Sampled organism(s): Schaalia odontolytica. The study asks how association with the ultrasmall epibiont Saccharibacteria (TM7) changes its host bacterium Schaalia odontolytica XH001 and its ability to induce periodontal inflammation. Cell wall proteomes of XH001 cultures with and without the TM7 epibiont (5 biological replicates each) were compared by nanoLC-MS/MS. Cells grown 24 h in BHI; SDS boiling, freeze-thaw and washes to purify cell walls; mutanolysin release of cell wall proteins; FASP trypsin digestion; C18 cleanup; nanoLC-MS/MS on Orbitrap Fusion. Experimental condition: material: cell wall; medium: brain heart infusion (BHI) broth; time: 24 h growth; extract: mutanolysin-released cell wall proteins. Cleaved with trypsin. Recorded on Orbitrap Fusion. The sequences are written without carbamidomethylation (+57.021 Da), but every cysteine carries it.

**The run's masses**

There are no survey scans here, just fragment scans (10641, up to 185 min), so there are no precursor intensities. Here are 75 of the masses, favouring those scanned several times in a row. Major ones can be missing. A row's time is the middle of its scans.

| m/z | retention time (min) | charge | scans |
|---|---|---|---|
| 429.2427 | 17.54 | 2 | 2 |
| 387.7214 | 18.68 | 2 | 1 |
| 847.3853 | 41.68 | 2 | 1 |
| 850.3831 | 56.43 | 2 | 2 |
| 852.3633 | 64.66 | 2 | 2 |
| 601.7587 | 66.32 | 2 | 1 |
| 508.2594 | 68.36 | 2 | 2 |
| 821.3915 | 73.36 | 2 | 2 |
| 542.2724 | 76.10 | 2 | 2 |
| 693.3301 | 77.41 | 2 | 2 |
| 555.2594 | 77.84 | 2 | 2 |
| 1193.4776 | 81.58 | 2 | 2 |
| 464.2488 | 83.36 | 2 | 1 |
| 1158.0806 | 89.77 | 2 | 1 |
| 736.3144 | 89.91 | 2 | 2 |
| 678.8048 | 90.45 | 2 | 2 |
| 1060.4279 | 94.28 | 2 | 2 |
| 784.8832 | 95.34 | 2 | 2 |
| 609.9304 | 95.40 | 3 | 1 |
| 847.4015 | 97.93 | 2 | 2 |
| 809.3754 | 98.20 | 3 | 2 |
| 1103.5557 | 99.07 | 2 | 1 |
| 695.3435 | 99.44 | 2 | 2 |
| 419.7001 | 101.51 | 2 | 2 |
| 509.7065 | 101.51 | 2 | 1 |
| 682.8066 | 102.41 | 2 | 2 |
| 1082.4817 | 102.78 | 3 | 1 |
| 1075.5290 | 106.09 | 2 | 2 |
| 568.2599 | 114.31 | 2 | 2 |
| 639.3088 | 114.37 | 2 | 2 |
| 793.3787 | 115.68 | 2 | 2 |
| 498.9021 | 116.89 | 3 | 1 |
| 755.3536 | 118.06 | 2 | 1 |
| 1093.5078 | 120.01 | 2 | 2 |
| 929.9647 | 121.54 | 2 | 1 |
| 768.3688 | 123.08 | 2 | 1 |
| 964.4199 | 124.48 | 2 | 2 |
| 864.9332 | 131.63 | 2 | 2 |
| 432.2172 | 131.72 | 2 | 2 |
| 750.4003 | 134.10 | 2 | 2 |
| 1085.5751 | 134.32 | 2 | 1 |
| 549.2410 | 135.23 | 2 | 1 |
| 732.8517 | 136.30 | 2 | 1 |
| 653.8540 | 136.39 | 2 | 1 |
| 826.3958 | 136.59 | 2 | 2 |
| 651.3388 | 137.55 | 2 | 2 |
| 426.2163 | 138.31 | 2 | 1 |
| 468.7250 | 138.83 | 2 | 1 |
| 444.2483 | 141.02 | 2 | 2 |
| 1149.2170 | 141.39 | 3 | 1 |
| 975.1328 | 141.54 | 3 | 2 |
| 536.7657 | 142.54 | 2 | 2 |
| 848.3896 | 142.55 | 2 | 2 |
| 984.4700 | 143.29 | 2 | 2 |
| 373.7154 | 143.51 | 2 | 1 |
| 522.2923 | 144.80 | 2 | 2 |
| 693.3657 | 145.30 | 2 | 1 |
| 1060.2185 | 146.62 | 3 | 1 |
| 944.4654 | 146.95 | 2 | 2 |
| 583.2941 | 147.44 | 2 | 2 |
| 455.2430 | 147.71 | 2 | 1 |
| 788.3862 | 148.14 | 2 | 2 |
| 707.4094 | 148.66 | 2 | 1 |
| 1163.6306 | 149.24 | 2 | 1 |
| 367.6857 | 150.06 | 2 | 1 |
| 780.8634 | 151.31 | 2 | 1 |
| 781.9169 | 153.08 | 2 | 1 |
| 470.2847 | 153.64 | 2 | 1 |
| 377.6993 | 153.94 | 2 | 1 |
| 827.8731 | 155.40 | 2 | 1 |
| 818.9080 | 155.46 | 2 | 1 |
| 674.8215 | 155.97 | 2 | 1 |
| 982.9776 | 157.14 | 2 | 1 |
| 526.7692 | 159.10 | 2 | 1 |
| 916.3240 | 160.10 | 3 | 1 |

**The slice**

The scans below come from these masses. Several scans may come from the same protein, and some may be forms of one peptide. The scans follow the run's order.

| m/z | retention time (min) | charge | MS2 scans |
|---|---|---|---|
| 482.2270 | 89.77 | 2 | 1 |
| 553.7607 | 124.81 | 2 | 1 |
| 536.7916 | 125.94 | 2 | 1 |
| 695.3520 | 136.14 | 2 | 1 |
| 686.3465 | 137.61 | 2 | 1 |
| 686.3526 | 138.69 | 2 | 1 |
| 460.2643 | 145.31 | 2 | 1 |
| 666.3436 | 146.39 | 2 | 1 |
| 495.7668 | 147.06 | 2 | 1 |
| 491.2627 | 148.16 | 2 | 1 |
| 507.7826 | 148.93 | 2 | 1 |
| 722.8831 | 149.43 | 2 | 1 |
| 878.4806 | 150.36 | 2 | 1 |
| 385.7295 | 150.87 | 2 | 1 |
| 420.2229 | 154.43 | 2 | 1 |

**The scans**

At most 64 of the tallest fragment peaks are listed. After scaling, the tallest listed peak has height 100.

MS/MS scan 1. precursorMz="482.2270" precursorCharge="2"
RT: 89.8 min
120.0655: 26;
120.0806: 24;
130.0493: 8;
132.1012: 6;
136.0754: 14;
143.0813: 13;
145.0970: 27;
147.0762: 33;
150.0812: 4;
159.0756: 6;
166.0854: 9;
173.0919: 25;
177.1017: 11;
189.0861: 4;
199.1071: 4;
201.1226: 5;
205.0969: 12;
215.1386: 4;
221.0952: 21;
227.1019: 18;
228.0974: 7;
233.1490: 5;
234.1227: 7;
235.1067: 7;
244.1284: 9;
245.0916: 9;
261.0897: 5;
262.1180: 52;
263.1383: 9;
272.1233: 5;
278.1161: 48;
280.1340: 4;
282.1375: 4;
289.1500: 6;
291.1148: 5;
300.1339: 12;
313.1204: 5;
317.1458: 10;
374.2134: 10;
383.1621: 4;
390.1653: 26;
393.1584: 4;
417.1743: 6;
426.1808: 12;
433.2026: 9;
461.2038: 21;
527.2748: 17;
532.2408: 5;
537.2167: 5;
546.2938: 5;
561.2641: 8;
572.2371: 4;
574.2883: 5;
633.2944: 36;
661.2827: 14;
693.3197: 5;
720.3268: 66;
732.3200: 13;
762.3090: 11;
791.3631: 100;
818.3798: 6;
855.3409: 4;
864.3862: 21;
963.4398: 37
Peak identities: y3 +AQR = 374.21, y6 +GSD = 633.29, y7 +S = 720.33, y8 +A = 791.36, b2 +TA = 173.09, b3 +A = 244.13, b8 = 661.28, a2 = 145.10
Best candidate: TAASGSDAQR (0.98)

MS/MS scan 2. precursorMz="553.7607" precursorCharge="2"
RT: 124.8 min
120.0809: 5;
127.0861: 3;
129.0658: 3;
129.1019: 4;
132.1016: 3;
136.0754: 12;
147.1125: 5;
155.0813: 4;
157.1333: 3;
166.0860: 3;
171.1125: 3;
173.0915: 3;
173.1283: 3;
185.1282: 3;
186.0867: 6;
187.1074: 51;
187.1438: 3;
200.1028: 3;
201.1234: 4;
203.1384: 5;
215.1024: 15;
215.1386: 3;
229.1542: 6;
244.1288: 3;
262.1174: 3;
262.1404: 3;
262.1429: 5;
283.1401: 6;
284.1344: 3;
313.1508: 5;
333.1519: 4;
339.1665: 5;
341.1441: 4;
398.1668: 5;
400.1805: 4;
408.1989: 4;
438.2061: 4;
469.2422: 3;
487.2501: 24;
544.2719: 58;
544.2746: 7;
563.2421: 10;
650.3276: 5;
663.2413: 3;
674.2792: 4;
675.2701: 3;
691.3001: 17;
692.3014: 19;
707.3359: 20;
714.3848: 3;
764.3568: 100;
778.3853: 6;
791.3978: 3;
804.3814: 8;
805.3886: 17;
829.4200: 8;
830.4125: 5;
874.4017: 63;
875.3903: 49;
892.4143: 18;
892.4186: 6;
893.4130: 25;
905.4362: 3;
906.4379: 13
Peak identities: y1 +K = 147.11, y2 +D = 262.14, y5 +PGA = 487.25, y5 2+ = 244.13, y6 +G = 544.27, y7 +Y = 707.34, y8 +G = 764.36, y9 +Q = 892.41, b2 +DV = 215.10, b4 +QG = 400.18, b5 +Y = 563.24, y1-H2O = 129.10, y5-H2O = 469.24, y9-H2O = 874.40, y9-NH3 = 875.39, a2 = 187.11, internal GP-CO = 127.09, internal GA = 129.07, internal GP = 155.08, internal QG = 186.09, internal GPGA = 283.14, internal PGAD = 341.14, immonium Y = 136.08
Best candidate: DVQGYGPGADK (0.99)

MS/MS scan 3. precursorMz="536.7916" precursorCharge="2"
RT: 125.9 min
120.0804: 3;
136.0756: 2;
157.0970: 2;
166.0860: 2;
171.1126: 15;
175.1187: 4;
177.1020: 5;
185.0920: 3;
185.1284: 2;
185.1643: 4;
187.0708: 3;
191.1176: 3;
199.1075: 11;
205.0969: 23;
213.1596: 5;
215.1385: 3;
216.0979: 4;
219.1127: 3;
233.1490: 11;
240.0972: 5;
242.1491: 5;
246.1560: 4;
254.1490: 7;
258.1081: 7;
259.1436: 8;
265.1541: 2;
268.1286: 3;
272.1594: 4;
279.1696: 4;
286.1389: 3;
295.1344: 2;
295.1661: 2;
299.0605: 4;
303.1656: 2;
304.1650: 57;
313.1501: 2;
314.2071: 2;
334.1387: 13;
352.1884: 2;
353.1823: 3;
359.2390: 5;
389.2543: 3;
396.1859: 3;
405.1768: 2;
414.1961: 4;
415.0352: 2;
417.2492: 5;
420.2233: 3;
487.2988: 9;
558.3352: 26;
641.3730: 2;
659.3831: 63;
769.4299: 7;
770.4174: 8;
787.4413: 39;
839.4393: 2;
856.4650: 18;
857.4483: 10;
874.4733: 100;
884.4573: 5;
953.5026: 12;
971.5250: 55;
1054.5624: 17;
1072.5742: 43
Peak identities: y1 +R = 175.12, y2 +A = 246.16, y3 +I = 359.24, y4 +Q = 487.30, y5 +A = 558.34, y6 +T = 659.38, y7 +Q = 787.44, y8 +S = 874.47, y9 +P = 971.53, b2 +TP = 199.11, b3 +S = 286.14, b4 +Q = 414.20, y6-H2O = 641.37, y7-H2O = 769.43, y7-NH3 = 770.42, y8-H2O = 856.47, y8-NH3 = 857.45, b3-H2O = 268.13, b4-H2O = 396.19, a2 = 171.11, precursor = 1072.57, internal PS-CO = 157.10, internal PS = 185.09, internal IA = 185.13, internal SQ = 216.10, internal QI = 242.15, internal PSQ = 313.15
Best candidate: TPSQTAQIAR (0.99)

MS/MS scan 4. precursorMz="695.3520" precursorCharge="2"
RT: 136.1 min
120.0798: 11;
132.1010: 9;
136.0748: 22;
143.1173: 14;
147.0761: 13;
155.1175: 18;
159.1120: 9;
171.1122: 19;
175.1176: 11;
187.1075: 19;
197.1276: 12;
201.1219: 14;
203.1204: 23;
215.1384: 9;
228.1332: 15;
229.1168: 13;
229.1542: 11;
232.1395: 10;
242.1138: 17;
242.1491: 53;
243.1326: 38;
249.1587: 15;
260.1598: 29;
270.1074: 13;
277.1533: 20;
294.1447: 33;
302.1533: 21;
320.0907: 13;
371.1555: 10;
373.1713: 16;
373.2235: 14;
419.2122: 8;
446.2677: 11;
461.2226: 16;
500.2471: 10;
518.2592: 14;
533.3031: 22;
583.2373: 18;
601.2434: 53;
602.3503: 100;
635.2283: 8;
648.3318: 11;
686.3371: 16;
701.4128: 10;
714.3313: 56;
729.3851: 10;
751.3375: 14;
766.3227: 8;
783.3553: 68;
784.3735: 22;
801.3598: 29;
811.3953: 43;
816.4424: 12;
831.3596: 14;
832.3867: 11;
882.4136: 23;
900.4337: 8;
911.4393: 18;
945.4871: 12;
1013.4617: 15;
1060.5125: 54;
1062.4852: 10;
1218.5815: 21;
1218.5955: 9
Peak identities: y6 = 602.35, y7 +V = 701.41, y8 +D = 816.44, y9 +E = 945.49, y10 +D = 1060.51, y12 +GT = 1218.58, b2 +VA = 171.11, b3 +G = 228.13, a2 = 143.12, precursor-NH3 2+ = 686.34, internal PGS = 242.11
Best candidate: VAGTDEDVPGSLTK picked at isotope +1 (0.99)

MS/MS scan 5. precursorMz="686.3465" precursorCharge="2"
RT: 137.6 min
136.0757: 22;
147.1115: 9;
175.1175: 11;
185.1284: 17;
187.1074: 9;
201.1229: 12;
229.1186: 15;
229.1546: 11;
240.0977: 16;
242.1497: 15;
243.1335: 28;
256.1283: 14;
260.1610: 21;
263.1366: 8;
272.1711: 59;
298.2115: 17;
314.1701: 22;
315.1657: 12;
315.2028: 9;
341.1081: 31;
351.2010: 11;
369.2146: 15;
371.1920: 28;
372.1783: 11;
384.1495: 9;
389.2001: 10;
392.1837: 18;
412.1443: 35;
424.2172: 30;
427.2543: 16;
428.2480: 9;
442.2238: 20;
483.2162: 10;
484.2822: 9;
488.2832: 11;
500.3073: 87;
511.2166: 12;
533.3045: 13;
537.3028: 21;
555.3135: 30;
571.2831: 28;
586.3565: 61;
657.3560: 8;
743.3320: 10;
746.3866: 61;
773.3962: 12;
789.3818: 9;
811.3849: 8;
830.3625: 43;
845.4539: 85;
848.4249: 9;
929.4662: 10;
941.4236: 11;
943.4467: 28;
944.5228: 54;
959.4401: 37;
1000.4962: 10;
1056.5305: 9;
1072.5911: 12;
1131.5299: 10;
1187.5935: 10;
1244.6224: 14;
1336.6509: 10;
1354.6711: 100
Peak identities: y1 +R = 175.12, y2 +P = 272.17, y5 +PSD = 571.28, y7 +GD = 743.33, y8 +S = 830.36, y9 +I = 943.45, y10 +L = 1056.53, b2 +VS = 187.11, b3 +Q = 315.17, b4 +L = 428.25
Best candidate: VSQLISGDPSDPR picked at isotope +1 (0.90)

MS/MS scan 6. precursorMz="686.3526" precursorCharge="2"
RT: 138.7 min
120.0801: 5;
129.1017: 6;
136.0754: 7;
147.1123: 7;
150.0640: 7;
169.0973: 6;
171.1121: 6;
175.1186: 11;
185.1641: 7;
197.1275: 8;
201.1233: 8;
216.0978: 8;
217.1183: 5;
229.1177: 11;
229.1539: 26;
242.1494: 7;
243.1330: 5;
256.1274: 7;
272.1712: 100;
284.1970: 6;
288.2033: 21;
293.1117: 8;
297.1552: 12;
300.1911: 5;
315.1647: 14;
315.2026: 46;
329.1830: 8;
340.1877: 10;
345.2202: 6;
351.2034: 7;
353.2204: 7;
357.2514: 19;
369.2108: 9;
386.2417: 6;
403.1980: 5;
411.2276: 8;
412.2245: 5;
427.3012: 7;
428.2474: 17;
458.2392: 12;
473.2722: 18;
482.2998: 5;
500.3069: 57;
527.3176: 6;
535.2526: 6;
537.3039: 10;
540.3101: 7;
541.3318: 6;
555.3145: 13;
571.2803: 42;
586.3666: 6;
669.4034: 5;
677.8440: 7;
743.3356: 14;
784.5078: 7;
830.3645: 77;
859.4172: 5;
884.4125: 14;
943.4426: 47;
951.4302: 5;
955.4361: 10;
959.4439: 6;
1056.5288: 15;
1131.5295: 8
Peak identities: y1 +R = 175.12, y2 +P = 272.17, y5 +PSD = 571.28, y7 +GD = 743.34, y8 +S = 830.36, y9 +I = 943.44, y10 +L = 1056.53, b3 +VSQ = 315.16, b4 +L = 428.25, b5 +I = 541.33, b2-H2O = 169.10, b3-H2O = 297.16, b4-NH3 = 411.23, internal IS = 201.12, internal SQ = 216.10, internal QL = 242.15, internal SQL = 329.18
Best candidate: VSQLISGDPSDPR picked at isotope +1 (0.99)

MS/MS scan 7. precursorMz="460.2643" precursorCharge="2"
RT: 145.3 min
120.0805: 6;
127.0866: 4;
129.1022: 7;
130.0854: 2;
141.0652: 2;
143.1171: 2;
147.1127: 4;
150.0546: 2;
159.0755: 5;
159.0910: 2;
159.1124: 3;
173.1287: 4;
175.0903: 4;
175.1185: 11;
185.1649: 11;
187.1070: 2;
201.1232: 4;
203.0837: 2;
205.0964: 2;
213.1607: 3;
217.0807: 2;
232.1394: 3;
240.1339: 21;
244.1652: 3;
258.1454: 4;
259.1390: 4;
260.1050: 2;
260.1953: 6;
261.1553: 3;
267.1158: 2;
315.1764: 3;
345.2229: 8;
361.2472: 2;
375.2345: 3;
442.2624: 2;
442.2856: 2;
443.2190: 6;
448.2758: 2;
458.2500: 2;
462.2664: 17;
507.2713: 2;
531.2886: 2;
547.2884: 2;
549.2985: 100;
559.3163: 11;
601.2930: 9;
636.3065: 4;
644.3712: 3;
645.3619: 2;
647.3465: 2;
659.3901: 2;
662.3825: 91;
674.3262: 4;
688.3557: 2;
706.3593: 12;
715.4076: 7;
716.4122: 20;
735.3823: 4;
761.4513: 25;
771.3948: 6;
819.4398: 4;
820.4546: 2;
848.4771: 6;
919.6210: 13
Peak identities: y1 +R = 175.12, y3 +VT = 375.23, y4 +S = 462.27, y5 +S = 549.30, y6 +I = 662.38, y7 +V = 761.45, y8 +S = 848.48, b2 +AS = 159.08, b3 +V = 258.15, y2-NH3 = 259.14, y5-H2O = 531.29, y6-NH3 = 645.36, b2-H2O = 141.07, b3-H2O = 240.13, internal SV-CO = 159.11, internal IS-CO = 173.13, internal VI-CO = 185.16, internal SV = 187.11, internal IS = 201.12, internal VI = 213.16
Best candidate: ASVISSVTR (0.99)

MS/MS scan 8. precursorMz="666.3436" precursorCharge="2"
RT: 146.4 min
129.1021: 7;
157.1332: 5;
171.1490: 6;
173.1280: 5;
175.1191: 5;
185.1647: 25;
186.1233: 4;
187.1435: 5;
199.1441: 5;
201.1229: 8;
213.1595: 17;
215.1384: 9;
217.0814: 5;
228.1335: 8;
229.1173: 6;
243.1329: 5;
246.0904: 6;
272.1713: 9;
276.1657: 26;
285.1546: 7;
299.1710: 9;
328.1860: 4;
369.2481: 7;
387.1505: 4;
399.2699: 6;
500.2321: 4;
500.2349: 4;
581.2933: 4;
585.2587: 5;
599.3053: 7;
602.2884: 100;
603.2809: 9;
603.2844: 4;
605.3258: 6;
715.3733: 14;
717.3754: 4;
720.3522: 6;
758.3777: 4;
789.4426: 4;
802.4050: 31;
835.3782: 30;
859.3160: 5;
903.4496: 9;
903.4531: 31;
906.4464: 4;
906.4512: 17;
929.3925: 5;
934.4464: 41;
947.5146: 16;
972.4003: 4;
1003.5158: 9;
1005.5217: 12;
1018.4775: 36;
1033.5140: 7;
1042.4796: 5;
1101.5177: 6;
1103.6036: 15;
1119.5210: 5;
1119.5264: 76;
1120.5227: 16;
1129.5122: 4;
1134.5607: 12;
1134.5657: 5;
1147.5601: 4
Peak identities: y1 +R = 175.12, y2 +T = 276.17, y5 +PND = 602.29, y6 +I = 715.37, y7 +S = 802.41, y8 +T = 903.45, y9 +D = 1018.48, y10 +T = 1119.53, b2 +VL = 213.16, y5-NH3 = 585.26, y10-H2O = 1101.52, b6-H2O = 599.31, a2 = 185.16, internal SI-CO = 173.13, internal LT-CO = 187.14, internal SI = 201.12, internal LT = 215.14, internal TD = 217.08, y10 13C = 1120.52
Best candidate: VLTDTSIPNDTR (0.99)

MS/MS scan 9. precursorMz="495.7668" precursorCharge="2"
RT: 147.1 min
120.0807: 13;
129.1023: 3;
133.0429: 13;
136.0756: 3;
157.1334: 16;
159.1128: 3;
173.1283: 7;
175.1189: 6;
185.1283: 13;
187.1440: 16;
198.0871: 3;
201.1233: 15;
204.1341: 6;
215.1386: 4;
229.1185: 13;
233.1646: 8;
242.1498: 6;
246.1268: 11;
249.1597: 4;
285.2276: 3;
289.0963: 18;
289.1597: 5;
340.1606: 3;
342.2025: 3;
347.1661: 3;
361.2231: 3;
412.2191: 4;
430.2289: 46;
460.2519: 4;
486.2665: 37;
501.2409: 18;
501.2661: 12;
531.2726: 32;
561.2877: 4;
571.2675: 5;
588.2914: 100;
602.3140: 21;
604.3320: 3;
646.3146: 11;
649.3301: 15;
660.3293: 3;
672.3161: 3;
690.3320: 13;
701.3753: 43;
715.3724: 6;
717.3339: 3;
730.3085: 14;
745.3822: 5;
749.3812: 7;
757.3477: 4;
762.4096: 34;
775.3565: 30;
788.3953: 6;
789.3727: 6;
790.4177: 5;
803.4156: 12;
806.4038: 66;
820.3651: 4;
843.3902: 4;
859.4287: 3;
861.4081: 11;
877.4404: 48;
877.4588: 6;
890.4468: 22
Peak identities: y2 +GK = 204.13, y4 +PE = 430.23, y5 +A = 501.27, y6 +T = 602.31, y7 +F = 749.38, y8 +G = 806.40, y9 +A = 877.44, b2 +IA = 185.13, b3 +G = 242.15, y1-H2O = 129.10, y4-H2O = 412.22, y8-H2O = 788.40, y8-NH3 = 789.37, y9-H2O = 859.43, a2 = 157.13, immonium F = 120.08
Best candidate: IAGFTAPEGK (0.99)

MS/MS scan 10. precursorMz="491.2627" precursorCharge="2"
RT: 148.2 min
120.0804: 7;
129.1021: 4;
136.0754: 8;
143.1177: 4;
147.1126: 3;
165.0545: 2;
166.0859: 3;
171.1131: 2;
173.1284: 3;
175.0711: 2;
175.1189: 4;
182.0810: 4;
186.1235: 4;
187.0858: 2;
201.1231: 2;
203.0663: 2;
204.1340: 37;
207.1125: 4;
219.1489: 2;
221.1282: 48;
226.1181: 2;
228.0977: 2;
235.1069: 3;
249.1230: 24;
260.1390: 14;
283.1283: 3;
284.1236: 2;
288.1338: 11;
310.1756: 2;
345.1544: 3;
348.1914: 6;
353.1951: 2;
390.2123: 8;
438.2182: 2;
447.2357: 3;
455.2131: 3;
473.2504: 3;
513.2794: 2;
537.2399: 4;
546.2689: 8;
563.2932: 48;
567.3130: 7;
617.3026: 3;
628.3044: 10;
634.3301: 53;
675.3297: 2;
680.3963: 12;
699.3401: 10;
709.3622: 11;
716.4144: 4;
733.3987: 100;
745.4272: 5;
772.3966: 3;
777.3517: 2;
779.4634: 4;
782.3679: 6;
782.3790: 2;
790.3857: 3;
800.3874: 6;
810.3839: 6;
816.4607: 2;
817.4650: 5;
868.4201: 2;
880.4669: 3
Peak identities: y1 +R = 175.12, y4 +PQY = 563.29, y5 +A = 634.33, y6 +V = 733.40, y7 +F = 880.47, b2 +TF = 249.12, b3 +V = 348.19, y4-NH3 = 546.27, y5-NH3 = 617.30, a2 = 221.13, internal VA-CO = 143.12, internal VA = 171.11, internal PQ = 226.12, immonium F = 120.08, immonium Y = 136.08
Best candidate: TFVAPQYR (0.98)

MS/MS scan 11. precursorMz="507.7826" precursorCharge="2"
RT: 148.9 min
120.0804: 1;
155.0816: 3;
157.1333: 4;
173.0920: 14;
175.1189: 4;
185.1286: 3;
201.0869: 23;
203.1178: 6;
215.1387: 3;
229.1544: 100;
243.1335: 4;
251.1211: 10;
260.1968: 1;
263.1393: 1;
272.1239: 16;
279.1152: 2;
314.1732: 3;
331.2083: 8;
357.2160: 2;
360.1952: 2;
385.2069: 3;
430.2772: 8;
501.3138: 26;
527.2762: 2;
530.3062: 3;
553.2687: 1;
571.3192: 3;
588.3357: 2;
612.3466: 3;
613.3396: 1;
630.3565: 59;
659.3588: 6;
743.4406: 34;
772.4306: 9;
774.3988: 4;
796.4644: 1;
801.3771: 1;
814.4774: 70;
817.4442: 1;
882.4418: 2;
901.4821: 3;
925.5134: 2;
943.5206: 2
Peak identities: y1 +R = 175.12, y3 +GV = 331.21, y4 +V = 430.28, y5 +A = 501.31, y6 +E = 630.36, y7 +L = 743.44, y8 +A = 814.48, y9 +E = 943.52, b2 +AE = 201.09, b3 +A = 272.12, b4 +L = 385.21, y6-H2O = 612.35, y8-H2O = 796.46, y9-H2O = 925.51, a2 = 173.09, a4 = 357.22, internal AL-CO = 157.13, internal AL = 185.13, internal LE-CO = 215.14, internal LE = 243.13, internal EAL = 314.17
Best candidate: AEALEAVGVR (0.99)

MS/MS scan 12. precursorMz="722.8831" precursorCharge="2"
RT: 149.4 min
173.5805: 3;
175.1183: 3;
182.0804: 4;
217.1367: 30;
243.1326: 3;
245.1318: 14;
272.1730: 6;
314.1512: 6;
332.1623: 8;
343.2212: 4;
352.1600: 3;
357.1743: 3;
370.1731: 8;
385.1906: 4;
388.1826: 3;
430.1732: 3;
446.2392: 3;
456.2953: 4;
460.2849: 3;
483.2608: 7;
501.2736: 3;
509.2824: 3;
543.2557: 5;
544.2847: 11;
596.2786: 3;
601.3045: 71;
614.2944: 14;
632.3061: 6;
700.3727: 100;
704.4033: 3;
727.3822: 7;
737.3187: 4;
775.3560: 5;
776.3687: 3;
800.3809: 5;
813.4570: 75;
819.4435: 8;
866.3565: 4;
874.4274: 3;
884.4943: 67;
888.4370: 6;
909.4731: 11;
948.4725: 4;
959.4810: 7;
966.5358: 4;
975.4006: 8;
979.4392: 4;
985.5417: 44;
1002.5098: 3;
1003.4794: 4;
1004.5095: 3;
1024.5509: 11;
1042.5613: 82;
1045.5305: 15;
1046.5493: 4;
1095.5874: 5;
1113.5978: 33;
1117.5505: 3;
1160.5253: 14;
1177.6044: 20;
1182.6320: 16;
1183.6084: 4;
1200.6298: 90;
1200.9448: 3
Peak identities: y1 +R = 175.12, y2 +P = 272.17, y5 +GTN = 544.28, y6 +G = 601.30, y7 +V = 700.37, y8 +I = 813.46, y9 +A = 884.49, y10 +T = 985.54, y11 +G = 1042.56, y12 +A = 1113.60, y13 +S = 1200.63, b2 +ML = 245.13, b3 +S = 332.16, b7 = 632.31, y11-H2O = 1024.55, y12-H2O = 1095.59, y13-H2O = 1182.63, y13-NH3 = 1183.61, b3-H2O = 314.15, b4-H2O = 385.19, b6-H2O = 543.26, b7-H2O = 614.29, b8-H2O = 727.38, a2 = 217.14, internal GTNP = 370.17
Best candidate: MLSAGTAIVGGTNPR (0.99)

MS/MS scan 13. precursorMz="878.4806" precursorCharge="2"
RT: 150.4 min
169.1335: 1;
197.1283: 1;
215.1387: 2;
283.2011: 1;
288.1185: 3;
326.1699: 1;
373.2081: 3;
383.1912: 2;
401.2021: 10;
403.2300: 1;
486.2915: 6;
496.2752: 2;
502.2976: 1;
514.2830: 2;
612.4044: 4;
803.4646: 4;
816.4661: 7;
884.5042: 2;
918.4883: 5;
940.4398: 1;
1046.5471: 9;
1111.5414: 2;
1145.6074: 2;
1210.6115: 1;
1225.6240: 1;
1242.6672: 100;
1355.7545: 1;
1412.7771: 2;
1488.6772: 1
Peak identities: y3 +VER = 403.23, y4 +V = 502.30, y7 +STI = 803.46, y8 +D = 918.49, y9 +Q = 1046.55, y10 +V = 1145.61, y11 +P = 1242.67, y12 +I = 1355.75, y13 +G = 1412.78, b2 +IT = 215.14, b4 +EG = 401.20, b5 +I = 514.28, b2-H2O = 197.13, b3-H2O = 326.17, b4-H2O = 383.19, b5-H2O = 496.28, a4 = 373.21, a5 = 486.29, internal TEG = 288.12
Best candidate: ITEGIPVQDSTIVVER (0.99)

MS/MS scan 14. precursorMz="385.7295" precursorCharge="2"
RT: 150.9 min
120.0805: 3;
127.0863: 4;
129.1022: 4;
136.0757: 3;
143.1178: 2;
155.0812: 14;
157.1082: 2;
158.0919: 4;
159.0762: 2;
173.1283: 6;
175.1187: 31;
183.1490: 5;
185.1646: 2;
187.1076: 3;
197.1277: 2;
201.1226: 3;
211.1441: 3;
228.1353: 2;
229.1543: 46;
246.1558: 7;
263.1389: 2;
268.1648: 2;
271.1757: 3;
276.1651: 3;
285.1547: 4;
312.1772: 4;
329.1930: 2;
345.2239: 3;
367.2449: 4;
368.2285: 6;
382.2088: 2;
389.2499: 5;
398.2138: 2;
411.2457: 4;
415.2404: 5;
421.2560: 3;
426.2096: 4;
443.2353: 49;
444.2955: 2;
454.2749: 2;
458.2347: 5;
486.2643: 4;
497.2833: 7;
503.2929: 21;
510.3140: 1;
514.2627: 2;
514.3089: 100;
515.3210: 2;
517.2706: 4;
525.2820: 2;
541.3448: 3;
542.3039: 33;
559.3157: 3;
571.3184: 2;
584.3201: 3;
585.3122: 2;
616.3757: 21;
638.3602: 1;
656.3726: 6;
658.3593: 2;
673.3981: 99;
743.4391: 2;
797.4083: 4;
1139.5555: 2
Peak identities: y1 +R = 175.12, y2 +T = 276.17, y3 +L = 389.25, y4 +N = 503.29, y5 +L = 616.38, y6 +G = 673.40, b2 +PG = 155.08, b3 +L = 268.16, b4 +N = 382.21, y1-H2O = 157.11, y1-NH3 = 158.09, y4-NH3 = 486.26, y6-NH3 = 656.37, a2 = 127.09, internal GLN = 285.15
Best candidate: PGLNLTR (0.99)

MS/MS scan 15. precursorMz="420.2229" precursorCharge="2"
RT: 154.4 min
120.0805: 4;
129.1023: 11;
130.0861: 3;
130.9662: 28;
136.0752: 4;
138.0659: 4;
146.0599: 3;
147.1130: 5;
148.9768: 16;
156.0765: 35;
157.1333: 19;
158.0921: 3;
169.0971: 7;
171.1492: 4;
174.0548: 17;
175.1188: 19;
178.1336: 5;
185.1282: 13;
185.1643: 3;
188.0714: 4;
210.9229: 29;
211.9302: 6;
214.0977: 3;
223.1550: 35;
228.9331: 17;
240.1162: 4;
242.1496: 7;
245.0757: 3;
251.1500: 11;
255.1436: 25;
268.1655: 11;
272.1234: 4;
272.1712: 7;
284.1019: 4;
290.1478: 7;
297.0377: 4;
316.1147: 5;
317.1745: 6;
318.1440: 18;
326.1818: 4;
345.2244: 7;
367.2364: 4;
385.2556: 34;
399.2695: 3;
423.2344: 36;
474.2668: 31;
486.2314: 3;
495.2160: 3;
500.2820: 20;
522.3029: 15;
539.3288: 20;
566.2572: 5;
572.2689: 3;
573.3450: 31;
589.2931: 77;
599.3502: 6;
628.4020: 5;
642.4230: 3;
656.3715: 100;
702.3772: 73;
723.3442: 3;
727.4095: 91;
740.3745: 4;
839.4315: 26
Peak identities: y1 +R = 175.12, y3 +AV = 345.22, y4 +E = 474.27, y5 +D = 589.29, y6 +I = 702.38, b2 +HI = 251.15, b4 +DE = 495.22, b5 +A = 566.26, y1-NH3 = 158.09, y5-NH3 = 572.27, a2 = 223.16, precursor = 839.43, internal DEA = 316.11
Best candidate: HIDEAVR (0.99)

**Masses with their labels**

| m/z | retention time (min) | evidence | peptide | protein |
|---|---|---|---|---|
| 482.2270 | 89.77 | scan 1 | TAASGSDAQR | Aminopeptidase N (A0A0V8RQX3) |
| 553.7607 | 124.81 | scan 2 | DVQGYGPGADK | sucD |
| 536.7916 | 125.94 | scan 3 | TPSQTAQIAR | sucD |
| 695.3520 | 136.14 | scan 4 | VAGTDEDVPGSLTK picked at isotope +1 | Glycosyl transferase (A0A2I1HYQ3) |
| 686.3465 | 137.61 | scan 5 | VSQLISGDPSDPR picked at isotope +1 | Glycosyl transferase (A0A2I1HYQ3) |
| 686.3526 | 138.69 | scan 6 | VSQLISGDPSDPR picked at isotope +1 | Glycosyl transferase (A0A2I1HYQ3) |
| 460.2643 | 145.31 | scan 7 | ASVISSVTR | Aminopeptidase N (A0A0V8RQX3) |
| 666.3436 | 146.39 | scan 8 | VLTDTSIPNDTR | Aminopeptidase N (A0A0V8RQX3) |
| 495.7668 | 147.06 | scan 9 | IAGFTAPEGK | sucD |
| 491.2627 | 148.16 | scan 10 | TFVAPQYR | Aminopeptidase N (A0A0V8RQX3) |
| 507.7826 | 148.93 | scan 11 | AEALEAVGVR | sucD |
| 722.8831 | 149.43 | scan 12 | MLSAGTAIVGGTNPR | sucD |
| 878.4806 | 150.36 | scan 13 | ITEGIPVQDSTIVVER | sucD |
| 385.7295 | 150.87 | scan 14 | PGLNLTR | Aminopeptidase N (A0A0V8RQX3) |
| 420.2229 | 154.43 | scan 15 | HIDEAVR | Aminopeptidase N (A0A0V8RQX3) |

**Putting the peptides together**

- Scans 1, 7, 8, 10, 14 and 15: 6 peptides of Aminopeptidase N (APY09_08695, A0A0V8RQX3). These scans cover residues 2-8, 15-23, 607-621, 638-647 and 740-751 of its 854 residues.
- Scans 2, 3, 9, 11, 12 and 13: 6 peptides of Succinate--CoA ligase [ADP-forming] subunit alpha (sucD, A0A2I1I194). These scans cover residues 28-42, 51-61, 114-129, 250-259, 279-288 and 292-301 of its 306 residues.
- Scans 4, 5 and 6: 2 peptides of Glycosyl transferase (CYJ22_08350, A0A2I1HYQ3). These scans cover residues 25-37 and 372-385 of its 447 residues.